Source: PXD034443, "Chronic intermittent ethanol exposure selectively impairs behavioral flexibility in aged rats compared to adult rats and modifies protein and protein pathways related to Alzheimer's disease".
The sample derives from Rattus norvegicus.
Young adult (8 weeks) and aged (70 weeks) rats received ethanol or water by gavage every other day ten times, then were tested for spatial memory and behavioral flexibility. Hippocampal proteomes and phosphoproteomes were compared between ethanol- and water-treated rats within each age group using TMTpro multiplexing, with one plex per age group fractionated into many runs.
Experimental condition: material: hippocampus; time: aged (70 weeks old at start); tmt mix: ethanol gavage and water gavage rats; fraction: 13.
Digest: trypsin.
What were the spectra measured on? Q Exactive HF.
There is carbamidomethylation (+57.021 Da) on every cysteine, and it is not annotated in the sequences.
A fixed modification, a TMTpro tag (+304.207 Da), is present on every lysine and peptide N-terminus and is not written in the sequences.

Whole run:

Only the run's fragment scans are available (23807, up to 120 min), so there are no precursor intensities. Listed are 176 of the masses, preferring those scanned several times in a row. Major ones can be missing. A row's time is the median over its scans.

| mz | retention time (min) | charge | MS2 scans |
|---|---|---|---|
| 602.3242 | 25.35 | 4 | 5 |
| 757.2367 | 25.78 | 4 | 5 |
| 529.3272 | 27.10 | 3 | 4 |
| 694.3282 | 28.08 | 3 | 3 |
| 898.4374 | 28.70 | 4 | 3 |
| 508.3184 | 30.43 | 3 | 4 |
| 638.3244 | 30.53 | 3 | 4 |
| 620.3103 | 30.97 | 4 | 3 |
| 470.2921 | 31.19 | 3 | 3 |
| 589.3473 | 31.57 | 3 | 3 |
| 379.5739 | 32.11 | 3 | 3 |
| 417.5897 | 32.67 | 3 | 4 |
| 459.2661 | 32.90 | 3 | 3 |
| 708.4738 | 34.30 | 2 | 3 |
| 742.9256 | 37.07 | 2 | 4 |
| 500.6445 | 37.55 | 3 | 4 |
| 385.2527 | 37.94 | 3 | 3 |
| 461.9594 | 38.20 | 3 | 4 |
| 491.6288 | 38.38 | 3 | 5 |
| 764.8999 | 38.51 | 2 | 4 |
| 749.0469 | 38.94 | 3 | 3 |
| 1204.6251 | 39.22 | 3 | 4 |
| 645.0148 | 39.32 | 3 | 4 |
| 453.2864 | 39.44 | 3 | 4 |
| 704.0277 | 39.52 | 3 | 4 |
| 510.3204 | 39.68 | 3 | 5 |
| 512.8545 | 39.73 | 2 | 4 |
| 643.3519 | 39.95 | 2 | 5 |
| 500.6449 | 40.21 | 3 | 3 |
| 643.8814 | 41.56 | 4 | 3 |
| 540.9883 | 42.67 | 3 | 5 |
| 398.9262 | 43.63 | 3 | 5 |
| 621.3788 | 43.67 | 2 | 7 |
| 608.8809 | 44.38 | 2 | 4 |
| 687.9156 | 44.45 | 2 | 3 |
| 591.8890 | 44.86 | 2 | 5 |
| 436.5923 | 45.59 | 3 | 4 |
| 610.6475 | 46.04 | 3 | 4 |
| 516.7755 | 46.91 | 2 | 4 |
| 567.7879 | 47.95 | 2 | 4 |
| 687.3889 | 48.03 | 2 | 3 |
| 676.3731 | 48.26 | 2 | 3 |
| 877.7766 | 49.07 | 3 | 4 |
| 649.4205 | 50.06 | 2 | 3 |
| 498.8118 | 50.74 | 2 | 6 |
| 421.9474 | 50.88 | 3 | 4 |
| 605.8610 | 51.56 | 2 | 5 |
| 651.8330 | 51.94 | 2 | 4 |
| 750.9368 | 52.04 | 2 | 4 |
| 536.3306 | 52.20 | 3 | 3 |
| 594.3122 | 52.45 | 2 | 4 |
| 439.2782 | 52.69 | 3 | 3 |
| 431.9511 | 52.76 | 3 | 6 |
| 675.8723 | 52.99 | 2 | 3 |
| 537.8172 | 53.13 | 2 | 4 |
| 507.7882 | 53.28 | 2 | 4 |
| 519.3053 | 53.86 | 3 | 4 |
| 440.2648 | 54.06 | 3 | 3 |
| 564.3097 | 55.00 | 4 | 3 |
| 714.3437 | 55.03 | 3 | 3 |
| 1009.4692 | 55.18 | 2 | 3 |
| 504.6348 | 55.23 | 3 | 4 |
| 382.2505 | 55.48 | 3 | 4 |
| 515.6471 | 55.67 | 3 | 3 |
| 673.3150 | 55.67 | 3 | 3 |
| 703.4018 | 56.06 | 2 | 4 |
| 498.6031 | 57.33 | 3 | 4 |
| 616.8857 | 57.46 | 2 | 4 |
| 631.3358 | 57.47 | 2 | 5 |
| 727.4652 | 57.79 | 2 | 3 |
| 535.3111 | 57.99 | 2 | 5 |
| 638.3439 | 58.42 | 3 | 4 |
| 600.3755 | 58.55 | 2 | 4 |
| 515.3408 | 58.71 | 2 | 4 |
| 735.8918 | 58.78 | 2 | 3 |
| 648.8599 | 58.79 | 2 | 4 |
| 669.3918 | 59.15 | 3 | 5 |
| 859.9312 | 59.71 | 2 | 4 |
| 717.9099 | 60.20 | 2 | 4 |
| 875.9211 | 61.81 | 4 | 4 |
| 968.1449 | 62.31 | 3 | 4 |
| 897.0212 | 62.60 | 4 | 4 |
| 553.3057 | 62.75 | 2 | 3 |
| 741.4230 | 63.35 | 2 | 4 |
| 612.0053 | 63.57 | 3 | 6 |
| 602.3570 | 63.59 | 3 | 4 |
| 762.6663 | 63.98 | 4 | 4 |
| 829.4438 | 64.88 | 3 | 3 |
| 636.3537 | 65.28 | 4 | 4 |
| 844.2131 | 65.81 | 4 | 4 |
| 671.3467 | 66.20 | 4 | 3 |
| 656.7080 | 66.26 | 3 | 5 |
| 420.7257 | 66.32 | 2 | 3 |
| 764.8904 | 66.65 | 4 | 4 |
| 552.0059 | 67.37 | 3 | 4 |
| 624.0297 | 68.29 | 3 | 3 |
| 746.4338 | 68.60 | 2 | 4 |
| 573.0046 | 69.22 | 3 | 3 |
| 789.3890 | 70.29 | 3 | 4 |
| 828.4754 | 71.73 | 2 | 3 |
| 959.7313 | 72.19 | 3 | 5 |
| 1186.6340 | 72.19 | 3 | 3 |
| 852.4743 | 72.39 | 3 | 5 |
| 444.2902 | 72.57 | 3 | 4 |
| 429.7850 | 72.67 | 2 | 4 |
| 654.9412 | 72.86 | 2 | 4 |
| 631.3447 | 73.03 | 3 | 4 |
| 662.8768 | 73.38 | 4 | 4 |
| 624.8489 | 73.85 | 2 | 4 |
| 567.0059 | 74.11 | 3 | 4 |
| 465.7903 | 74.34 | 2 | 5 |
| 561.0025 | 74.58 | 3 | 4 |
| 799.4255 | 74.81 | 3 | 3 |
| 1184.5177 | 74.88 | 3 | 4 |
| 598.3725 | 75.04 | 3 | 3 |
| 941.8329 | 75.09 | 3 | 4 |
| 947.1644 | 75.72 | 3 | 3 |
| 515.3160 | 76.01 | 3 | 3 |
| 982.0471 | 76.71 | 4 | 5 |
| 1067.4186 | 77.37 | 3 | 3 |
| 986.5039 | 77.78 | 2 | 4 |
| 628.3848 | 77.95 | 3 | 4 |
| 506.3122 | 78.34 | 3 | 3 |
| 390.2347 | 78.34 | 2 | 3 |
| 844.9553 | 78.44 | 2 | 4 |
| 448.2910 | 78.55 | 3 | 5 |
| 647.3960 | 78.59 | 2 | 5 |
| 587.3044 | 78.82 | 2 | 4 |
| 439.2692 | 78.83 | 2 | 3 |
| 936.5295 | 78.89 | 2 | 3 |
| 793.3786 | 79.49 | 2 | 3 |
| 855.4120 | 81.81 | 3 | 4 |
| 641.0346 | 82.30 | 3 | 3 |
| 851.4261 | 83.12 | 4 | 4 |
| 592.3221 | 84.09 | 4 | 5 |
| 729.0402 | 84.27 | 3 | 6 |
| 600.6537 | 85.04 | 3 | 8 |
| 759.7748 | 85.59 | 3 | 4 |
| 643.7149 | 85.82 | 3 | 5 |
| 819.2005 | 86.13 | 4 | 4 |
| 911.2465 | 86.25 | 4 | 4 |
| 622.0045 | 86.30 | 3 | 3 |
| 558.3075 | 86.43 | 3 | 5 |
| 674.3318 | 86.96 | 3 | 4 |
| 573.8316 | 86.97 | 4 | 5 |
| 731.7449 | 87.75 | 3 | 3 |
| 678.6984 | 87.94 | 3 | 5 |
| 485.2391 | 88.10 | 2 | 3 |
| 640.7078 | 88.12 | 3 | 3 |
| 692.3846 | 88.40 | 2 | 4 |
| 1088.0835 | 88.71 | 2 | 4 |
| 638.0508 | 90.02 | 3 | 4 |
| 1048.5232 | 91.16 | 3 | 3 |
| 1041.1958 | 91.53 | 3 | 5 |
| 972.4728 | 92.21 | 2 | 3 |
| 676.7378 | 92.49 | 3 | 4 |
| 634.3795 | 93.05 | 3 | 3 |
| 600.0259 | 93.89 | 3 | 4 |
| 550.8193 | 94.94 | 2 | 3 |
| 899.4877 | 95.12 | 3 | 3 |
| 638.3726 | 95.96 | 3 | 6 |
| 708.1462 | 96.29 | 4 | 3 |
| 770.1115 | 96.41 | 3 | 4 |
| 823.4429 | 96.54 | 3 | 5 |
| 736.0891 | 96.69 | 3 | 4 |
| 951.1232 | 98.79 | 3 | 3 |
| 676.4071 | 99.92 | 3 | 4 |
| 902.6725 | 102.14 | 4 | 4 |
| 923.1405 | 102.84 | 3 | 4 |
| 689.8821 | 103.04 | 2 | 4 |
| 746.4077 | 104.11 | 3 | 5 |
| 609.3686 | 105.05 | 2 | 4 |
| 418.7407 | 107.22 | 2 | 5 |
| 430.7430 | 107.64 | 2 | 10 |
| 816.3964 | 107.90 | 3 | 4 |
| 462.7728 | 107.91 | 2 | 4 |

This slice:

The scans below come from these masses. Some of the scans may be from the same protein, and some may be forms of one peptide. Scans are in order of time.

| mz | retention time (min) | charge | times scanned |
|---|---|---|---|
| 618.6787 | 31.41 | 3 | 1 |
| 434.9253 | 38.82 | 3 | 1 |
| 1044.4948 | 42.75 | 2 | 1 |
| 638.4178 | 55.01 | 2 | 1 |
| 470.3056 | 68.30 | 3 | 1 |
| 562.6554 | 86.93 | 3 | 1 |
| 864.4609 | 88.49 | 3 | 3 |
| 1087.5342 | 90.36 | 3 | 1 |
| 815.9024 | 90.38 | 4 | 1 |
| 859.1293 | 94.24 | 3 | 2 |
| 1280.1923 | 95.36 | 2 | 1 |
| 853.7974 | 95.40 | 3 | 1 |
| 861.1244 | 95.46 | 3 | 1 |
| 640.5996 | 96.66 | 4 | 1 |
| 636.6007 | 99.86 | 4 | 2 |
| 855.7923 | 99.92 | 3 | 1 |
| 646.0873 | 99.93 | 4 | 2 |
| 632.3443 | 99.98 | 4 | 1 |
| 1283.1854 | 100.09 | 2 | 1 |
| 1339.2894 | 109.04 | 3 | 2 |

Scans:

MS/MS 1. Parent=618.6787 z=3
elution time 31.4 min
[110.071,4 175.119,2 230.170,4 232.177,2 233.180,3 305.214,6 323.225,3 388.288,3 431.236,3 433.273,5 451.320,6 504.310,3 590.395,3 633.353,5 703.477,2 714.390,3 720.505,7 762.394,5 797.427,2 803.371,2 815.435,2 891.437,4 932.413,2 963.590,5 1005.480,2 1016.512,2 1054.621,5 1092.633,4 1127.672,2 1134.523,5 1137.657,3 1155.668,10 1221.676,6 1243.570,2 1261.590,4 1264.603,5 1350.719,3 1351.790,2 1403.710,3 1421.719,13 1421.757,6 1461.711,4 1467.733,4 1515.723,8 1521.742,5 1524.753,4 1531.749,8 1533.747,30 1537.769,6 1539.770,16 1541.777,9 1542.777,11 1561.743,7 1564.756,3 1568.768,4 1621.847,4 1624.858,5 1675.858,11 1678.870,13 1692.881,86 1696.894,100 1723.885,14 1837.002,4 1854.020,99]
Candidate peptides:
1) QAEEENELRK (confidence 90%)
Source protein: Formin-like 2 (Fmnl2, A0ABK0LBX3)
Identified fragments: y1 +K 451.32 | y3 +LR 720.51 | y5 +NE 963.59 | y6 +E 1092.63 | y7 +E 1221.68 | y8 +E 1350.72 | y9 +A 1421.76 | b1 +Q 433.27 | b2 +A 504.31 | b3 +E 633.35 | b4 +E 762.39 | b5 +E 891.44 | b6 +N 1005.48 | b7 +E 1134.52 | b9 +LR 1403.71 | y2-NH3 590.40 | y3-NH3 703.48 | precursor 1854.02 | intact tag 305.21

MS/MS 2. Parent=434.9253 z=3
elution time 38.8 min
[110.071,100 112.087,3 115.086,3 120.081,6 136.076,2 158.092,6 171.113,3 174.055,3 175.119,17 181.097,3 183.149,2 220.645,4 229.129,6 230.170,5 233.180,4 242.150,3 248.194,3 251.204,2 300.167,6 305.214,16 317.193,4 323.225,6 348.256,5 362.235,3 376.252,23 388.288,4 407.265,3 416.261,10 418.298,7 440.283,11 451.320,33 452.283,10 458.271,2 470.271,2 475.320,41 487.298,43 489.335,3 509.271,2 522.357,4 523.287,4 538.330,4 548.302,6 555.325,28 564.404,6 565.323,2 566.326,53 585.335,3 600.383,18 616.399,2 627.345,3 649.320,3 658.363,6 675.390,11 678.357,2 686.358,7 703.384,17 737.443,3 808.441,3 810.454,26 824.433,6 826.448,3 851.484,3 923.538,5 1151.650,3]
Candidate peptides:
1) FNHLAVAAR (confidence 99%)
Source protein: Protein deacetylase HDAC6 (Hdac6, A0A8I6GM68)
Identified fragments: y1 +R 175.12 | y3 +AA 317.19 | y4 +V 416.26 | y5 +A 487.30 | y6 +L 600.38 | y7 +H 737.44 | y8 +N 851.48 | b1 +F 452.28 | b2 +N 566.33 | b3 +H 703.38 | y1-NH3 158.09 | y2-NH3 229.13 | y3-NH3 300.17 | y5-NH3 470.27 | b3-NH3 686.36 | a2 538.33 | a3 675.39 | int. AV 171.11 | int. AVA 242.15 | imm(H) 110.07 | imm(R-NH3) 112.09 | imm(F) 120.08 | intact tag 305.21

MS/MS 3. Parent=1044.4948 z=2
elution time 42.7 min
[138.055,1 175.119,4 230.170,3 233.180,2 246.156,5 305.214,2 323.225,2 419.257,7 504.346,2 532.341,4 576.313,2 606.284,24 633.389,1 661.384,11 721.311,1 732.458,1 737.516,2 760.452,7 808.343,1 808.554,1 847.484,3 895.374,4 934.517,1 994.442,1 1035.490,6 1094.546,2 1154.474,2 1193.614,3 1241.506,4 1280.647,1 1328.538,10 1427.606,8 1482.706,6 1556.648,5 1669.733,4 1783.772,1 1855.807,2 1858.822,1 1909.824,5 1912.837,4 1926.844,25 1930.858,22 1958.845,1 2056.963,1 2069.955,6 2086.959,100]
Candidate peptides:
1) NLEVSSCVSSDGSSEAR (confidence 99%)
Source protein: Tankyrase 1 binding protein 1 (Tnks1bp1, D3ZF26)
Identified fragments: y1 +R 175.12 | y2 +A 246.16 | y6 606.28 | y7 +D 721.31 | y8 +S 808.34 | y9 +S 895.37 | y10 +V 994.44 | y11 +C 1154.47 | y12 +S 1241.51 | y13 +S 1328.54 | y14 +V 1427.61 | y15 +E 1556.65 | y16 +L 1669.73 | b1 +N 419.26 | b2 +L 532.34 | b3 +E 661.38 | b4 +V 760.45 | b5 +S 847.48 | b6 +S 934.52 | b7 +C 1094.55 | b8 +V 1193.61 | b9 +S 1280.65 | b11 +SD 1482.71 | a2 504.35 | a3 633.39 | a4 732.46 | precursor-H2O^2 1035.49 | intact tag 305.21

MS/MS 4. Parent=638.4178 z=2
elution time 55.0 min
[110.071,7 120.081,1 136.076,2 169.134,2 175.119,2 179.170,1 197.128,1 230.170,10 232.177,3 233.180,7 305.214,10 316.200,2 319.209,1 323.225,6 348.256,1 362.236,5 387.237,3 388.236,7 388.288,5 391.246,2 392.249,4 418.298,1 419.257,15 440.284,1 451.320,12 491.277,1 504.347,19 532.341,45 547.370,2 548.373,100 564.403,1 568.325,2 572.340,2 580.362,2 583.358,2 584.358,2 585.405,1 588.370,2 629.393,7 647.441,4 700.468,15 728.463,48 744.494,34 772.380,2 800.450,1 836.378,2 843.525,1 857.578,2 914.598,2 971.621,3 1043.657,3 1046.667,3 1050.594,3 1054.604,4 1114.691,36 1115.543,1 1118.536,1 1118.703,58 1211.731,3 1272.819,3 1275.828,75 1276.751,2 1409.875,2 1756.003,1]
Candidate peptides:
1) GGLPVPK (confidence 99%)
Source protein: Membrane-associated guanylate kinase, WW and PDZ domain-containing protein 1 (Magi1, Q4L1J4)
Identified fragments: y1 +K 451.32 | y2 +P 548.37 | y3 +V 647.44 | y4 +P 744.49 | y5 +L 857.58 | y6 +G 914.60 | b1 +G 362.24 | b2 +G 419.26 | b3 +L 532.34 | b4 +P 629.39 | b5 +V 728.46 | a3 504.35 | a5 700.47 | precursor 1275.83 | int. PV-CO 169.13 | int. PV 197.13 | intact tag 305.21

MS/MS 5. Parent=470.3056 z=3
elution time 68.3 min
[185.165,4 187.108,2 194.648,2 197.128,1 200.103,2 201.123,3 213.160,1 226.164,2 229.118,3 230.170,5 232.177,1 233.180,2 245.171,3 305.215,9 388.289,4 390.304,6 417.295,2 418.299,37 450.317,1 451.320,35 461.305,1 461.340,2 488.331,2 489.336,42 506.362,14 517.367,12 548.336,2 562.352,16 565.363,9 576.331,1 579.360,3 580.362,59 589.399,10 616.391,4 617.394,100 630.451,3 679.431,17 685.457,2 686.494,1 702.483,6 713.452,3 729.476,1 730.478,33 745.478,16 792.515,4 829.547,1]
Candidate peptides:
1) LAQLVEK (confidence 99%)
Source protein: Syntaxin binding protein 3 (Stxbp3, Q99PV2)
Identified fragments: y1 +K 451.32 | y1^2 226.16 | y2 +E 580.36 | y3 +V 679.43 | y4 +L 792.52 | b1 +L 418.30 | b2 +A 489.34 | b3 +Q 617.39 | b4 +L 730.48 | b5 +V 829.55 | y2-H2O 562.35 | b4-NH3 713.45 | a1 390.30 | a2 461.34 | a3 589.40 | a4 702.48 | int. LV-CO 185.17 | int. AQ 200.10 | int. VE-CO 201.12 | int. LV 213.16 | int. VE 229.12 | intact tag 305.22

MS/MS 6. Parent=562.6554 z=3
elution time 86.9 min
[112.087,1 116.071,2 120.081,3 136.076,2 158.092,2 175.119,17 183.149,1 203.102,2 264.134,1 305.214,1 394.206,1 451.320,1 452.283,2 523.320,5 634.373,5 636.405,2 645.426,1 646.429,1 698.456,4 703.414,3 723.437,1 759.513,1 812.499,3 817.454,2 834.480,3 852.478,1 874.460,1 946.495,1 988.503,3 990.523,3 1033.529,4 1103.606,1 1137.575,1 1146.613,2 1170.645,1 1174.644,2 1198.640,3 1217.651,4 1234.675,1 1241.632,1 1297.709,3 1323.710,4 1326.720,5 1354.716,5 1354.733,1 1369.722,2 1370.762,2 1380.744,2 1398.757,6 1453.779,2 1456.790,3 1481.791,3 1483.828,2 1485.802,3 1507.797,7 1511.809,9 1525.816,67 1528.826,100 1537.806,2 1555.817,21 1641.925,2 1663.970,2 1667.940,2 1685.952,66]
Candidate peptides:
1) FAISENPLVTLR plus a sodium ion in place of a proton (+21.982 Da), site not determined (confidence 90%)
Source protein: ADAM metallopeptidase domain 22 (Adam22, A0A8I5Y6E8)
Identified fragments: y1 +R 175.12 | y6 698.46 | y7 +N 812.50 | y11 1234.68 | b1 +F 452.28 | b2 +A 523.32 | b3 +I 636.41 | b4 +S 723.44 | b5 +E[Cation:Na] 874.46 | b6 +N 988.50 | b8 +PL 1198.64 | b9 +V 1297.71 | b10 +T 1398.76 | y1-NH3 158.09 | y8-NH3 946.50 | y9-NH3 1033.53 | y10-NH3 1146.61 | y11-NH3 1217.65 | b10-H2O 1380.74 | a8 1170.65 | a10 1370.76 | precursor 1685.95 | imm(R-NH3) 112.09 | imm(F) 120.08 | intact tag 305.21

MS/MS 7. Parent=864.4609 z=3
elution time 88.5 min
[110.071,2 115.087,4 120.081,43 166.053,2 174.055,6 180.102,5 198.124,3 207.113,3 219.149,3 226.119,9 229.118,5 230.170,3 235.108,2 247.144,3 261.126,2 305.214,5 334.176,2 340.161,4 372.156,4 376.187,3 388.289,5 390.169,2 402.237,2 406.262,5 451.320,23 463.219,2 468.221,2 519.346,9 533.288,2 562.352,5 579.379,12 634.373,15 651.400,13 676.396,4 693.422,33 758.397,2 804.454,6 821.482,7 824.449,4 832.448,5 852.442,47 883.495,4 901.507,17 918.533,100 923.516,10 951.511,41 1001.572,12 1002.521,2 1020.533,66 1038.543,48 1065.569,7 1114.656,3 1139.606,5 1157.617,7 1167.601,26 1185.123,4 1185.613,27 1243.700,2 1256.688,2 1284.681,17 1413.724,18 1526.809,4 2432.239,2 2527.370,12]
Candidate peptides:
1) TIDW[Dioxidation]VSFVEIM[Oxidation]PQNQK (confidence 90%)
Source protein: ATP synthase peripheral stalk subunit d, mitochondrial (Atp5pd, P31399)
Identified fragments: y1 +K 451.32 | y2 +Q 579.38 | y3 +N 693.42 | y4 +Q 821.48 | y5 +P 918.53 | y6 +M[Oxidation] 1065.57 | y6^2 533.29 | b1 +T 406.26 | b2 +I 519.35 | b3 +D 634.37 | b4 +W[Dioxidation] 852.44 | b5 +V 951.51 | b6 +S 1038.54 | b7 +F 1185.61 | b8 +V 1284.68 | b9 +E 1413.72 | b10 +I 1526.81 | y2-NH3 562.35 | y3-NH3 676.40 | y4-NH3 804.45 | y5-NH3 901.51 | y6-CH4SO 1001.57 | y7-CH4SO 1114.66 | y8-CH4SO 1243.70 | b6-H2O 1020.53 | b7-H2O 1167.60 | a4 824.45 | a5 923.52 | a7 1157.62 | a8 1256.69 | int. PQ-CO 198.12 | int. SF-CO 207.11 | int. FV-CO 219.15 | int. PQ 226.12 | int. ID 229.12 | int. SF 235.11 | int. FV 247.14 | int. IM[Oxidation] 261.13 | int. VSF 334.18 | int. PQN 340.16 | int. EIM[Oxidation]-H2O 372.16 | int. FVE 376.19 | int. EIM[Oxidation] 390.17 | int. SFVE 463.22 | int. PQNQ 468.22 | imm(F) 120.08 | intact tag 305.21

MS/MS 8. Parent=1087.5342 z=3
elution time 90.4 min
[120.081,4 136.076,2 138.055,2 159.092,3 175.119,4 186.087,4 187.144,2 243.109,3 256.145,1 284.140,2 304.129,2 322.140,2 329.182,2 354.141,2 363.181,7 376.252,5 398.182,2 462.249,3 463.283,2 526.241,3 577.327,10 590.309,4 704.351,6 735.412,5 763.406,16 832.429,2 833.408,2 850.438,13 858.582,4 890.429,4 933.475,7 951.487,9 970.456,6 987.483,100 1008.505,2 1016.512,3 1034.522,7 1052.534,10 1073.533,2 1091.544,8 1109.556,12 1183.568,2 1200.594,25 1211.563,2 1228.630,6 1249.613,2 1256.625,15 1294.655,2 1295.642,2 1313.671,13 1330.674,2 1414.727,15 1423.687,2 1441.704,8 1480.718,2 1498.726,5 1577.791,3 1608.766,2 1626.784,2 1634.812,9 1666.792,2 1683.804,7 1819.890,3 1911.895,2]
Candidate peptides:
1) ASNWSTTGFGQGQGYTINVPWNQVGMR (confidence 99%)
Source protein: a variant or close relative of Protein deacetylase HDAC6 (Hdac6, A0A8I6GM68)
Identified fragments: y1 +R 175.12 | y3 +GM 363.18 | y4 +V 462.25 | y5 +Q 590.31 | y6 +N 704.35 | y7 +W 890.43 | y8 +P 987.48 | y10 +NV 1200.59 | y12 +TI 1414.73 | y13 +Y 1577.79 | y14 +G 1634.81 | y16 +GQ 1819.89 | b1 +A 376.25 | b2 +S 463.28 | b3 +N 577.33 | b4 +W 763.41 | b5 +S 850.44 | b6 +T 951.49 | b7 +T 1052.53 | b8 +G 1109.56 | b9 +F 1256.63 | b11 +GQ 1441.70 | b12 +G 1498.73 | b13 +Q 1626.78 | b14 +G 1683.80 | y8-NH3 970.46 | y10-NH3 1183.57 | b5-H2O 832.43 | b5-NH3 833.41 | b6-H2O 933.48 | b7-H2O 1034.52 | b8-H2O 1091.54 | b10-H2O 1295.64 | b11-H2O 1423.69 | b12-H2O 1480.72 | b13-H2O 1608.77 | b14-NH3 1666.79 | a4 735.41 | a9 1228.63 | int. GQ 186.09 | int. NQ 243.11 | int. PW-CO 256.15 | int. PW 284.14 | int. GYT-H2O 304.13 | int. GYT 322.14 | int. TIN 329.18 | int. PWN 398.18 | int. PWNQ 526.24 | imm(F) 120.08 | imm(Y) 136.08 | imm(W) 159.09

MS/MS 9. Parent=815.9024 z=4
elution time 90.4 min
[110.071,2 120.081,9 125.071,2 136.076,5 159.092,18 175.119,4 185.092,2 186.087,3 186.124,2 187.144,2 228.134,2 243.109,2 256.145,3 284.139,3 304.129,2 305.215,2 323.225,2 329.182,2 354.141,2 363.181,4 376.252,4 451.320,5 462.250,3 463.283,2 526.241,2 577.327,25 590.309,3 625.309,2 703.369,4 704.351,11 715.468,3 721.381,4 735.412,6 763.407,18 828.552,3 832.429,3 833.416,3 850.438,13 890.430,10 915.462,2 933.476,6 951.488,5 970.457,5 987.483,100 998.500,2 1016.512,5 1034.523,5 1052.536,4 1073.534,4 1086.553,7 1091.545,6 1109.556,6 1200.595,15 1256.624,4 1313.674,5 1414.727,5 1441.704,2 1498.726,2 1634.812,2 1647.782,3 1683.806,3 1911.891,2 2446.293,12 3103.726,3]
The same neutral mass as scan 8, at another charge and at about the same time. Recurring here: scan 8's y4, y5, y6, y7, y8, y10, y12 and y14.
Candidate peptides:
1) ASNWSTTGFGQGQGYTINVPWNQVGMR (confidence 99%)
Source protein: a variant or close relative of Protein deacetylase HDAC6 (Hdac6, A0A8I6GM68)
Identified fragments: y1 +R 175.12 | y3 +GM 363.18 | y4 +V 462.25 | y5 +Q 590.31 | y6 +N 704.35 | y7 +W 890.43 | y8 +P 987.48 | y9 +V 1086.55 | y10 +N 1200.60 | y11 +I 1313.67 | y12 +T 1414.73 | y14 +GY 1634.81 | b1 +A 376.25 | b2 +S 463.28 | b3 +N 577.33 | b4 +W 763.41 | b5 +S 850.44 | b6 +T 951.49 | b7 +T 1052.54 | b8 +G 1109.56 | b9 +F 1256.62 | b11 +GQ 1441.70 | b12 +G 1498.73 | b14 +QG 1683.81 | y8-NH3 970.46 | b5-H2O 832.43 | b5-NH3 833.42 | b6-H2O 933.48 | b7-H2O 1034.52 | b8-H2O 1091.55 | a4 735.41 | int. GQ 186.09 | int. IN 228.13 | int. NQ 243.11 | int. PW-CO 256.15 | int. PW 284.14 | int. TIN 329.18 | int. PWNQ 526.24 | int. PWNQV 625.31 | imm(F) 120.08 | imm(Y) 136.08 | imm(W) 159.09 | intact tag 305.22

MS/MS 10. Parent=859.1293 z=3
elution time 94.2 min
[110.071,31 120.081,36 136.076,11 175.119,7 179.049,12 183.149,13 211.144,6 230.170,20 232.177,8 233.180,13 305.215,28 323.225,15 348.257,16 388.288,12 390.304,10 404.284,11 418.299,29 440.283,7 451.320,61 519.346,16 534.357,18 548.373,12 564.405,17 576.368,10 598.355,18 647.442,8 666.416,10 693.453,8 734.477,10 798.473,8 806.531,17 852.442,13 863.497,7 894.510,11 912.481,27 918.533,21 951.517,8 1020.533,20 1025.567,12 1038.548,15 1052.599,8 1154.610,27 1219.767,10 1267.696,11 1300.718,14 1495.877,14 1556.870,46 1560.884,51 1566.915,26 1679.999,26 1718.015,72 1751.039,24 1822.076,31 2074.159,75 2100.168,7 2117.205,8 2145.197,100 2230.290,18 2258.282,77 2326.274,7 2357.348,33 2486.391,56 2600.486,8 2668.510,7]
Candidate peptides:
1) TIDW[Dioxidation]VSFVEIMPQNQK (confidence 40%)
Source protein: ATP synthase peripheral stalk subunit d, mitochondrial (Atp5pd, P31399), if the peptide is right
Identified fragments: y1 +K 451.32 | y5 918.53 | b2 +TI 519.35 | b4 +DW[Dioxidation] 852.44 | b5 +V 951.52 | b6 +S 1038.55 | b6-H2O 1020.53 | imm(F) 120.08 | intact tag 305.22

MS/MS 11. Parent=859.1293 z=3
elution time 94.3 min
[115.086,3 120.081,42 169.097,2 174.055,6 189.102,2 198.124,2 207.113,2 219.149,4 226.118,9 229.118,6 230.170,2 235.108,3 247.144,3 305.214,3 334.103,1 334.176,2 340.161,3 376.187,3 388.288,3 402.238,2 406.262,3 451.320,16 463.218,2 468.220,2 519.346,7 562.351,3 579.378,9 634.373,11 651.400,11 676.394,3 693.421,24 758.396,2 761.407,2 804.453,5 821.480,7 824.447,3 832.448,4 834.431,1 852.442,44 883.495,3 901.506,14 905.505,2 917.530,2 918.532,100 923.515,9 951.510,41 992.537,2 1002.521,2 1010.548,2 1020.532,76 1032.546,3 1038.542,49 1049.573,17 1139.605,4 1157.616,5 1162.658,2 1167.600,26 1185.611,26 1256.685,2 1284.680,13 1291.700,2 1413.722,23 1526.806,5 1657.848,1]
Relative to scan 7, this peptide measures about 15.99 Da lighter. The peaks in common include that scan's b8, b9, b10, y1, y2, y3, y4 and y5. Moved by the same mass: scan 7's y6 to 1049.57.
Candidate peptides:
1) TIDW[Dioxidation]VSFVEIMPQNQK (confidence 90%)
Source protein: ATP synthase peripheral stalk subunit d, mitochondrial (Atp5pd, P31399)
Identified fragments: y1 +K 451.32 | y2 +Q 579.38 | y3 +N 693.42 | y4 +Q 821.48 | y5 +P 918.53 | y6 +M 1049.57 | y7 +I 1162.66 | y8 +E 1291.70 | b1 +T 406.26 | b2 +I 519.35 | b3 +D 634.37 | b4 +W[Dioxidation] 852.44 | b5 +V 951.51 | b6 +S 1038.54 | b7 +F 1185.61 | b8 +V 1284.68 | b9 +E 1413.72 | b10 +I 1526.81 | b11 +M 1657.85 | y2-NH3 562.35 | y3-NH3 676.39 | y4-NH3 804.45 | y5-NH3 901.51 | y6-NH3 1032.55 | b4-H2O 834.43 | b6-H2O 1020.53 | b7-H2O 1167.60 | a4 824.45 | a5 923.52 | a6 1010.55 | a7 1157.62 | a8 1256.69 | int. PQ-CO 198.12 | int. SF-CO 207.11 | int. FV-CO 219.15 | int. PQ 226.12 | int. ID 229.12 | int. SF 235.11 | int. FV 247.14 | int. DW[Dioxidation] 334.10 | int. VSF 334.18 | int. PQN 340.16 | int. FVE 376.19 | int. SFVE 463.22 | int. PQNQ 468.22 | imm(F) 120.08 | intact tag 305.21

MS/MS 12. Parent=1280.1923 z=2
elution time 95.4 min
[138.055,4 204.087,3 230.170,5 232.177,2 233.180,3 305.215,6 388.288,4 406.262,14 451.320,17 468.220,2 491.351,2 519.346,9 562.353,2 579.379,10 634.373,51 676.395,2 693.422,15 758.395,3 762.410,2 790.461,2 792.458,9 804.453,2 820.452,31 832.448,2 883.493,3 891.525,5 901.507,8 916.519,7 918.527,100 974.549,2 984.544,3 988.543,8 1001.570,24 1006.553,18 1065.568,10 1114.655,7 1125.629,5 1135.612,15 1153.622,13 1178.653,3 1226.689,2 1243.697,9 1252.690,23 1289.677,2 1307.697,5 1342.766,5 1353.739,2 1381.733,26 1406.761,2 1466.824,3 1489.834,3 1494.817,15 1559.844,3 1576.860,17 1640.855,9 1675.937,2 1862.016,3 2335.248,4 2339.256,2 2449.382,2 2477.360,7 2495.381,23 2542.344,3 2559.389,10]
Compared with scan 7, the neutral mass is about 31.99 Da lighter. Shared peaks include that scan's b1, b2, b3, y1, y2, y3, y5 and y6. Moved by the same mass: that scan's b4 to 820.45, b6 to 1006.55, b7 to 1153.62, b8 to 1252.69, b9 to 1381.73.
Candidate peptides:
1) TIDWVSFVEIM[Oxidation]PQNQK (confidence 99%)
Source protein: ATP synthase peripheral stalk subunit d, mitochondrial (Atp5pd, P31399)
Identified fragments: y1 +K 451.32 | y2 +Q 579.38 | y3 +N 693.42 | y5 +PQ 918.53 | y6 +M[Oxidation] 1065.57 | y7 +I 1178.65 | y8 +E 1307.70 | y9 +V 1406.76 | y11 +SF 1640.86 | b1 +T 406.26 | b2 +I 519.35 | b3 +D 634.37 | b4 +W 820.45 | b6 +VS 1006.55 | b7 +F 1153.62 | b8 +V 1252.69 | b9 +E 1381.73 | b10 +I 1494.82 | y2-NH3 562.35 | y3-NH3 676.40 | y4-NH3 804.45 | y6-CH4SO 1001.57 | y7-CH4SO 1114.66 | y8-CH4SO 1243.70 | y8-H2O 1289.68 | y9-CH4SO 1342.77 | y10-CH4SO 1489.83 | y11-CH4SO 1576.86 | y12-CH4SO 1675.94 | y13-CH4SO 1862.02 | b5-H2O 901.51 | b6-H2O 988.54 | b7-H2O 1135.61 | a2 491.35 | a4 792.46 | a7 1125.63 | a9 1353.74 | a10 1466.82 | precursor 2559.39 | int. PQNQ 468.22 | intact tag 305.22

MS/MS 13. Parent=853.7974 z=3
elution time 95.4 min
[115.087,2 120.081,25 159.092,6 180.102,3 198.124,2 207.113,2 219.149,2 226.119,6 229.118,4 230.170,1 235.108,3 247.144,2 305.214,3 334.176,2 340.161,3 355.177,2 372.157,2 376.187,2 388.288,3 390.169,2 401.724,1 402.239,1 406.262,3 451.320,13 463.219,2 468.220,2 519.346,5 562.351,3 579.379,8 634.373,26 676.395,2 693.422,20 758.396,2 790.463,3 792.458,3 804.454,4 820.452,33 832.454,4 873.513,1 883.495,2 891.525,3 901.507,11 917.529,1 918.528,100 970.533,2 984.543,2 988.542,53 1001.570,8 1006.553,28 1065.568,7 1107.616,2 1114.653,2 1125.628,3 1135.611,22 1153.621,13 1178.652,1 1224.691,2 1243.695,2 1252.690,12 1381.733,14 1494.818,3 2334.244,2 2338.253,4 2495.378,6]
Same neutral mass as scan 12, in a different charge state and at about the same time. The peaks in common include scan 12's b9, b10, y1, y2, y3, y5, y6 and y7.
Candidate peptides:
1) TIDWVSFVEIM[Oxidation]PQNQK (confidence 99%)
Source protein: ATP synthase peripheral stalk subunit d, mitochondrial (Atp5pd, P31399)
Identified fragments: y1 +K 451.32 | y2 +Q 579.38 | y3 +N 693.42 | y5 +PQ 918.53 | y6 +M[Oxidation] 1065.57 | y7 +I 1178.65 | b1 +T 406.26 | b2 +I 519.35 | b3 +D 634.37 | b4 +W 820.45 | b6 +VS 1006.55 | b7 +F 1153.62 | b8 +V 1252.69 | b9 +E 1381.73 | b10 +I 1494.82 | y2-NH3 562.35 | y3-NH3 676.40 | y4-NH3 804.45 | y6-CH4SO 1001.57 | y7-CH4SO 1114.65 | y8-CH4SO 1243.70 | b5-H2O 901.51 | b6-H2O 988.54 | b7-H2O 1135.61 | a4 792.46 | a7 1125.63 | a8 1224.69 | int. PQ-CO 198.12 | int. SF-CO 207.11 | int. FV-CO 219.15 | int. PQ 226.12 | int. ID 229.12 | int. SF 235.11 | int. FV 247.14 | int. VSF 334.18 | int. PQN 340.16 | int. EIM[Oxidation]-H2O 372.16 | int. FVE 376.19 | int. EIM[Oxidation] 390.17 | int. SFVE 463.22 | int. PQNQ 468.22 | imm(F) 120.08 | imm(W) 159.09 | intact tag 305.21

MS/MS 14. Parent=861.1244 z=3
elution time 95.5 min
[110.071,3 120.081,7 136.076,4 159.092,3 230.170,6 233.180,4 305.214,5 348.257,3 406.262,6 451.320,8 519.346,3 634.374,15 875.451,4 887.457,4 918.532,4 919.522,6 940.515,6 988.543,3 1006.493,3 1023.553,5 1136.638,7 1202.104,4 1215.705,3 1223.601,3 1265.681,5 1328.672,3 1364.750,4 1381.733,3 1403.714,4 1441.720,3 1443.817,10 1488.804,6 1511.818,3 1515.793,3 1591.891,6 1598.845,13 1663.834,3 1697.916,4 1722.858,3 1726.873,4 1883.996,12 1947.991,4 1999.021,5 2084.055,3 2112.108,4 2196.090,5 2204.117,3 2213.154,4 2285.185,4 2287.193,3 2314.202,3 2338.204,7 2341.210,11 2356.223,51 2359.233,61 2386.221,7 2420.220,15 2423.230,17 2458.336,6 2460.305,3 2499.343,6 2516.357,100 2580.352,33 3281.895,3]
Candidate peptides:
1) TIDWVSFVEIM[Oxidation]PQNQK with a sodium ion in place of a proton (+21.982 Da); the site is not settled (confidence 40%)
Source protein: ATP synthase peripheral stalk subunit d, mitochondrial (Atp5pd, P31399), if the peptide is right
Identified fragments: y1 +K 451.32 | y5 918.53 | y13 1947.99 | b1 +T 406.26 | b2 +I 519.35 | b3 +D 634.37 | b5 +WV 919.52 | b9 1403.71 | b11 +IM[Oxidation] 1663.83 | y8-CH4SO 1265.68 | y9-CH4SO 1364.75 | y10-CH4SO 1511.82 | y11-CH4SO 1598.85 | y12-CH4SO 1697.92 | y13-CH4SO 1884.00 | y14-CH4SO 1999.02 | y15-CH4SO 2112.11 | b6-H2O 988.54 | imm(F) 120.08 | imm(W) 159.09 | intact tag 305.21

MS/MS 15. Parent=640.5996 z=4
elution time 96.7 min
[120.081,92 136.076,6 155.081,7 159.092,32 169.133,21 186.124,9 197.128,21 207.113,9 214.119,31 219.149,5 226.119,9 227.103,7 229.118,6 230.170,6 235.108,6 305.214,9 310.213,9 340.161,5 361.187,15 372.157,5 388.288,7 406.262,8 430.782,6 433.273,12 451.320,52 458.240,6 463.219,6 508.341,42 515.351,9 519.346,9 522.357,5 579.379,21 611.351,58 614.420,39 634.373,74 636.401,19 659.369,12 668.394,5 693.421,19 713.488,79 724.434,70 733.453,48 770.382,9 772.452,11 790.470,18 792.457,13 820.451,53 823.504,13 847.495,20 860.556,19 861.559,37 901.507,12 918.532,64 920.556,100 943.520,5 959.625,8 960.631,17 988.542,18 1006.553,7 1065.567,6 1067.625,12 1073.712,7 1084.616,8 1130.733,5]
The same neutral mass as scan 12, at another charge. Shared peaks include scan 12's b3, b4, b6, y1, y2, y3, y5 and y6.
Candidate peptides:
1) TIDWVSFVEIM[Oxidation]PQNQK (confidence 99%)
Source protein: ATP synthase peripheral stalk subunit d, mitochondrial (Atp5pd, P31399)
Identified fragments: y1 +K 451.32 | y2 +Q 579.38 | y3 +N 693.42 | y5 +PQ 918.53 | y6 +M[Oxidation] 1065.57 | b1 +T 406.26 | b2 +I 519.35 | b3 +D 634.37 | b4 +W 820.45 | b6 +VS 1006.55 | b5-H2O 901.51 | b6-H2O 988.54 | a4 792.46 | int. PQN 340.16 | int. SFVE 463.22 | imm(F) 120.08 | imm(W) 159.09 | intact tag 305.21

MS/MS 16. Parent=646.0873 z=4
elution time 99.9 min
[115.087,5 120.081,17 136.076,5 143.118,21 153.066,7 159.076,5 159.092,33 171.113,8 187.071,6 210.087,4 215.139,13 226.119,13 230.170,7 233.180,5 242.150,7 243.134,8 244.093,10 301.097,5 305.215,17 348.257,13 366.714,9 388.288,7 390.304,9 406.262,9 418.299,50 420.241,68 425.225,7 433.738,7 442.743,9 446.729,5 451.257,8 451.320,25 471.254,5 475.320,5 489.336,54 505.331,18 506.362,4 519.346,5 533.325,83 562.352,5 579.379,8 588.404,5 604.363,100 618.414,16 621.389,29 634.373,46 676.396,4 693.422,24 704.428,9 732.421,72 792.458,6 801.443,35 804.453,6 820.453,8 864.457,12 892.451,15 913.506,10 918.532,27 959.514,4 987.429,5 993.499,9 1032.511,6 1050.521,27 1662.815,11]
Relative to scan 11, the neutral mass is about 5.95 Da heavier. Shared peaks include scan 11's b1, b2, b3, y1, y2, y3 and y5.
Candidate peptides:
1) TIDWVSFVEIMPQNQK and a calcium ion in place of two protons (+37.947 Da), position not fixed by the fragments (confidence 90%)
Source protein: ATP synthase peripheral stalk subunit d, mitochondrial (Atp5pd, P31399)
Identified fragments: y1 +K 451.32 | y2 +Q 579.38 | y3 +N 693.42 | y5 +PQ 918.53 | y11 1662.82 | b1 +T 406.26 | b2 +I 519.35 | b3 +D 634.37 | b4 +W 820.45 | y2-NH3 562.35 | y3-NH3 676.40 | y4-NH3 804.45 | y5-NH3^2 451.26 | a4 792.46 | imm(F) 120.08 | imm(W) 159.09 | intact tag 305.22

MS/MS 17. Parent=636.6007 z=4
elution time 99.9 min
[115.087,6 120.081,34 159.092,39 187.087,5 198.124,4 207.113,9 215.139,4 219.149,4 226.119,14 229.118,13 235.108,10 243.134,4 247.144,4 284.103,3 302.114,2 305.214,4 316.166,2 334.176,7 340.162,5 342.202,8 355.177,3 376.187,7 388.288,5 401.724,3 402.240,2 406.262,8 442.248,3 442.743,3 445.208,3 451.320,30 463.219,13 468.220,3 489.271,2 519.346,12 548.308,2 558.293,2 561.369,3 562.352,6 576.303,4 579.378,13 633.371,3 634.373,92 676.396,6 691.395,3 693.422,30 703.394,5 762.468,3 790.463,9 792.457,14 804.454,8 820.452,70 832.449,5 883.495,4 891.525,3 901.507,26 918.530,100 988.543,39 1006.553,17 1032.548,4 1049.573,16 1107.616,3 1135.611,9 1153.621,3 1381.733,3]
Against scan 15, the neutral mass is about 16.00 Da lighter. Shared peaks include scan 15's b2, b3, b4, b6, y1, y2, y3 and y5. Shifted by that mass: scan 15's y6 to 1049.57.
Candidate peptides:
1) TIDWVSFVEIMPQNQK (confidence 99%)
Source protein: ATP synthase peripheral stalk subunit d, mitochondrial (Atp5pd, P31399)
Identified fragments: y1 +K 451.32 | y2 +Q 579.38 | y3 +N 693.42 | y5 +PQ 918.53 | y6 +M 1049.57 | b1 +T 406.26 | b2 +I 519.35 | b3 +D 634.37 | b4 +W 820.45 | b6 +VS 1006.55 | b7 +F 1153.62 | b9 +VE 1381.73 | y2-H2O 561.37 | y2-NH3 562.35 | y3-NH3 676.40 | y4-NH3 804.45 | y6-NH3 1032.55 | b5-H2O 901.51 | b6-H2O 988.54 | b7-H2O 1135.61 | a4 792.46 | int. PQ-CO 198.12 | int. SF-CO 207.11 | int. EI-CO 215.14 | int. FV-CO 219.15 | int. PQ 226.12 | int. ID 229.12 | int. SF 235.11 | int. EI 243.13 | int. FV 247.14 | int. DW 302.11 | int. VSF-H2O 316.17 | int. VSF 334.18 | int. PQN 340.16 | int. VEI 342.20 | int. FVE 376.19 | int. SFVE 463.22 | int. PQNQ 468.22 | int. FVEI 489.27 | imm(F) 120.08 | imm(W) 159.09 | intact tag 305.21

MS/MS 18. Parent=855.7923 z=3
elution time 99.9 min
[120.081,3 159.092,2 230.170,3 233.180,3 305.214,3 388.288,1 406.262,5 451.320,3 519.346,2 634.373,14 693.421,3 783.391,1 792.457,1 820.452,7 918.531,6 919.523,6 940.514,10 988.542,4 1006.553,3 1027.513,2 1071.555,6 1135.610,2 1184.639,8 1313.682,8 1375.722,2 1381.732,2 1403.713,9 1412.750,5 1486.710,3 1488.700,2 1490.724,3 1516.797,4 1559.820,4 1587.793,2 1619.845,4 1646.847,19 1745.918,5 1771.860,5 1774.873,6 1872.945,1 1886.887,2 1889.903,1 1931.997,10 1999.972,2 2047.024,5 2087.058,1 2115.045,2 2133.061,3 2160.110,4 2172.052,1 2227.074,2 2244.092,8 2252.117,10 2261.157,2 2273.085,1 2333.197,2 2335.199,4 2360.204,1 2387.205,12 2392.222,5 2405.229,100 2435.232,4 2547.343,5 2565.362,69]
Against scan 17, this peptide measures about 21.98 Da heavier. Recurring here: scan 17's b1, b2, b3, b4, b6, y1, y3 and y5. Shifted by that mass: that scan's b9 to 1403.71.
Candidate peptides:
1) TIDWVSFVEIMPQNQK, carrying a sodium ion in place of a proton (+21.982 Da) at an undetermined site (confidence 90%)
Source protein: ATP synthase peripheral stalk subunit d, mitochondrial (Atp5pd, P31399)
Identified fragments: y1 +K 451.32 | y3 +NQ 693.42 | y5 +PQ 918.53 | y8 +E[Cation:Na]IM 1313.68 | y9 +V 1412.75 | y10 +F 1559.82 | y11 +S 1646.85 | y12 +V 1745.92 | y13 +W 1932.00 | y14 +D 2047.02 | y15 +I 2160.11 | b1 +T 406.26 | b2 +I 519.35 | b3 +D 634.37 | b4 +W 820.45 | b5 +V 919.52 | b6 +S 1006.55 | b9 +FVE[Cation:Na] 1403.71 | b10 +I 1516.80 | b13 +MPQ 1872.95 | b15 +NQ 2115.05 | y15-H2O^2 1071.56 | b6-H2O 988.54 | b7-H2O 1135.61 | a4 792.46 | a9 1375.72 | a15 2087.06 | precursor 2565.36 | imm(F) 120.08 | imm(W) 159.09 | intact tag 305.21

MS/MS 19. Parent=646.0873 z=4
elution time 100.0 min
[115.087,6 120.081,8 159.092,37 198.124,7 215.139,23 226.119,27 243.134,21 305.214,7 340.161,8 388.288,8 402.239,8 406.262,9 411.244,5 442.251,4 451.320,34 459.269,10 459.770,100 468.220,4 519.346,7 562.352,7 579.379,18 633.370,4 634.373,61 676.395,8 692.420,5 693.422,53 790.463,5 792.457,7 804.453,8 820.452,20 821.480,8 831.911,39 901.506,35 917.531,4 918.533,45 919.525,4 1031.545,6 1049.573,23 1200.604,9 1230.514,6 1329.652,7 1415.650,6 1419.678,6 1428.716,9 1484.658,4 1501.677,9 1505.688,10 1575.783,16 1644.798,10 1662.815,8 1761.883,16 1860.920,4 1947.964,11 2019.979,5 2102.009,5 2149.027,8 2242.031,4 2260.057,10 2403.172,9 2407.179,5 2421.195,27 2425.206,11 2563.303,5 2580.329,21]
The same precursor as scan 16 and at about the same time. Shared peaks include that scan's b2, b3, b4, y1, y2, y3, y5 and y11.
Candidate peptides:
1) TIDWVSFVEIMPQNQK with a calcium ion in place of two protons (+37.947 Da); the site is not settled (confidence 90%)
Source protein: ATP synthase peripheral stalk subunit d, mitochondrial (Atp5pd, P31399)
Identified fragments: y1 +K 451.32 | y2 +Q 579.38 | y3 +N 693.42 | y4 +Q 821.48 | y4^2 411.24 | y5 +P 918.53 | y5^2 459.77 | y6 +M 1049.57 | y8 +E[Cation:Ca]I 1329.65 | y9 +V 1428.72 | y10 +F 1575.78 | y11 +S 1662.82 | y11^2 831.91 | y12 +V 1761.88 | y13 +W 1947.96 | b1 +T 406.26 | b2 +I 519.35 | b3 +D 634.37 | b4 +W 820.45 | b5 +V 919.53 | b9 1419.68 | y2-NH3 562.35 | y3-NH3 676.40 | y4-NH3 804.45 | y11-H2O 1644.80 | b5-H2O 901.51 | a4 792.46 | int. PQ-CO 198.12 | int. PQ 226.12 | int. PQN 340.16 | int. PQNQ 468.22 | imm(F) 120.08 | imm(W) 159.09 | intact tag 305.21

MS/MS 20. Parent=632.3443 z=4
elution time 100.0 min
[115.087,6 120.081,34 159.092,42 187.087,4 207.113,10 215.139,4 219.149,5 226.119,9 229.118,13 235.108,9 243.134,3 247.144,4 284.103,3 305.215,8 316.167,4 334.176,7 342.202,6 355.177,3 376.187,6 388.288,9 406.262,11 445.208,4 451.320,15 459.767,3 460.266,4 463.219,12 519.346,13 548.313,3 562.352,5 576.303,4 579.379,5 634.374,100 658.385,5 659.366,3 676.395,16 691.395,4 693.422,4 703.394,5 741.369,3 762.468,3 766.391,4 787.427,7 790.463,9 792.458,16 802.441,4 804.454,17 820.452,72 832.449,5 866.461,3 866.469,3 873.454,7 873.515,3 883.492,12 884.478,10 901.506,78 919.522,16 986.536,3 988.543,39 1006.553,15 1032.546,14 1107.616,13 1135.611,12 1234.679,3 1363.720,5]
Candidate peptides: unidentified

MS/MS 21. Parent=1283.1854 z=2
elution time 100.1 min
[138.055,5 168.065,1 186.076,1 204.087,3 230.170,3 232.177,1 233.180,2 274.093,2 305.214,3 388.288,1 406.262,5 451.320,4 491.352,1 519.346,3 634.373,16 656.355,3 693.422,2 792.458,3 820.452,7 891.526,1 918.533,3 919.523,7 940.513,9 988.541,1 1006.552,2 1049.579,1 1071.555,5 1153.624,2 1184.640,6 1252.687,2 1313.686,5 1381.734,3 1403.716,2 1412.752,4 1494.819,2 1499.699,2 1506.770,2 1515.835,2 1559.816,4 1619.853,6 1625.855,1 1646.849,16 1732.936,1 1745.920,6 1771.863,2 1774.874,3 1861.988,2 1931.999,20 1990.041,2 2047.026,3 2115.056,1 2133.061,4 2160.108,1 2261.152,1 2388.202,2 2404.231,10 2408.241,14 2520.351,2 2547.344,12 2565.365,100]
The same neutral mass and time as scan 18, whose y8, y9, y10, y11, y12, y13, y14 and y15 recur. So it is probably the same peptide, though this scan can't settle it alone.
Candidate peptides: none found

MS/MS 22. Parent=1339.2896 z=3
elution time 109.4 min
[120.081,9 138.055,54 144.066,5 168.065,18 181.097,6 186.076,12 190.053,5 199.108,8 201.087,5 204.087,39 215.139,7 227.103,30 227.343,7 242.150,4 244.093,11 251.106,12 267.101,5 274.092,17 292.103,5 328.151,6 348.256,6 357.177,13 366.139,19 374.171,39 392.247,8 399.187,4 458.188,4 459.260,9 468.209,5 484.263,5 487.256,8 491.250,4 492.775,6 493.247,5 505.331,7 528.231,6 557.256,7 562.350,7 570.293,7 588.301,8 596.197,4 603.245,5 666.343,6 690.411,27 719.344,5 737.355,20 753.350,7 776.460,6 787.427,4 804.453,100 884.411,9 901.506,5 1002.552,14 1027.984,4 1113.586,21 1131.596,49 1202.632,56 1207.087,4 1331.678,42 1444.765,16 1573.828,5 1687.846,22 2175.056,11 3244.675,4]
Candidate peptides: not identified

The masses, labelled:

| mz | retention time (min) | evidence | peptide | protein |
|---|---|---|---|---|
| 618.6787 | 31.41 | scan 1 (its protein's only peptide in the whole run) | QAEEENELRK | Fmnl2 (rests on one peptide) |
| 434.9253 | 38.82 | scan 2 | FNHLAVAAR | Hdac6 |
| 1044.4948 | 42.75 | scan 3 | NLEVSSCVSSDGSSEAR | Tnks1bp1 |
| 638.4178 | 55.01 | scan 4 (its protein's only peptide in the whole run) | GGLPVPK | Magi1 (rests on one peptide) |
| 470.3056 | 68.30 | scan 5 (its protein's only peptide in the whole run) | LAQLVEK | Stxbp3 (rests on one peptide) |
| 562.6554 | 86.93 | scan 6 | FAISENPLVTLR with a sodium ion in place of a proton (+21.982 Da) (unlocalised) | Adam22 |
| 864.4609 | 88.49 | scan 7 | TIDW[Dioxidation]VSFVEIM[Oxidation]PQNQK | Atp5pd |
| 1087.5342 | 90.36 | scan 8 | ASNWSTTGFGQGQGYTINVPWNQVGMR | a variant or close relative of Hdac6 |
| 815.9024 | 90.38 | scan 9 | ASNWSTTGFGQGQGYTINVPWNQVGMR | a variant or close relative of Hdac6 |
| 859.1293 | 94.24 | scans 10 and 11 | TIDW[Dioxidation]VSFVEIMPQNQK | Atp5pd |
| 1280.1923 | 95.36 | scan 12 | TIDWVSFVEIM[Oxidation]PQNQK | Atp5pd |
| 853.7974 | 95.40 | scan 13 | TIDWVSFVEIM[Oxidation]PQNQK | Atp5pd |
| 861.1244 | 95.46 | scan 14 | TIDWVSFVEIM[Oxidation]PQNQK and a sodium ion in place of a proton (+21.982 Da), position not fixed by the fragments (only a guess) | Atp5pd, if the peptide is right |
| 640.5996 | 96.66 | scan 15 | TIDWVSFVEIM[Oxidation]PQNQK | Atp5pd |
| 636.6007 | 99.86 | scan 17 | TIDWVSFVEIMPQNQK | Atp5pd |
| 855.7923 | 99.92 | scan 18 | TIDWVSFVEIMPQNQK plus a sodium ion in place of a proton (+21.982 Da), site not determined | Atp5pd |
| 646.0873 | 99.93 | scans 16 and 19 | TIDWVSFVEIMPQNQK with a calcium ion in place of two protons (+37.947 Da); the site is not settled | Atp5pd |
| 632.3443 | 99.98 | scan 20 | unassigned | - |
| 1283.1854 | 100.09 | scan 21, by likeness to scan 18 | TIDWVSFVEIMPQNQK with a sodium ion in place of a proton (+21.982 Da) (unlocalised) | Atp5pd |
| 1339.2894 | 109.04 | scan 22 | unassigned | - |

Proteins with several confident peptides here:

- Scans 2, 8 and 9: 2 peptides of Protein deacetylase HDAC6 (Hdac6, A0A8I6GM68) or of its close relatives.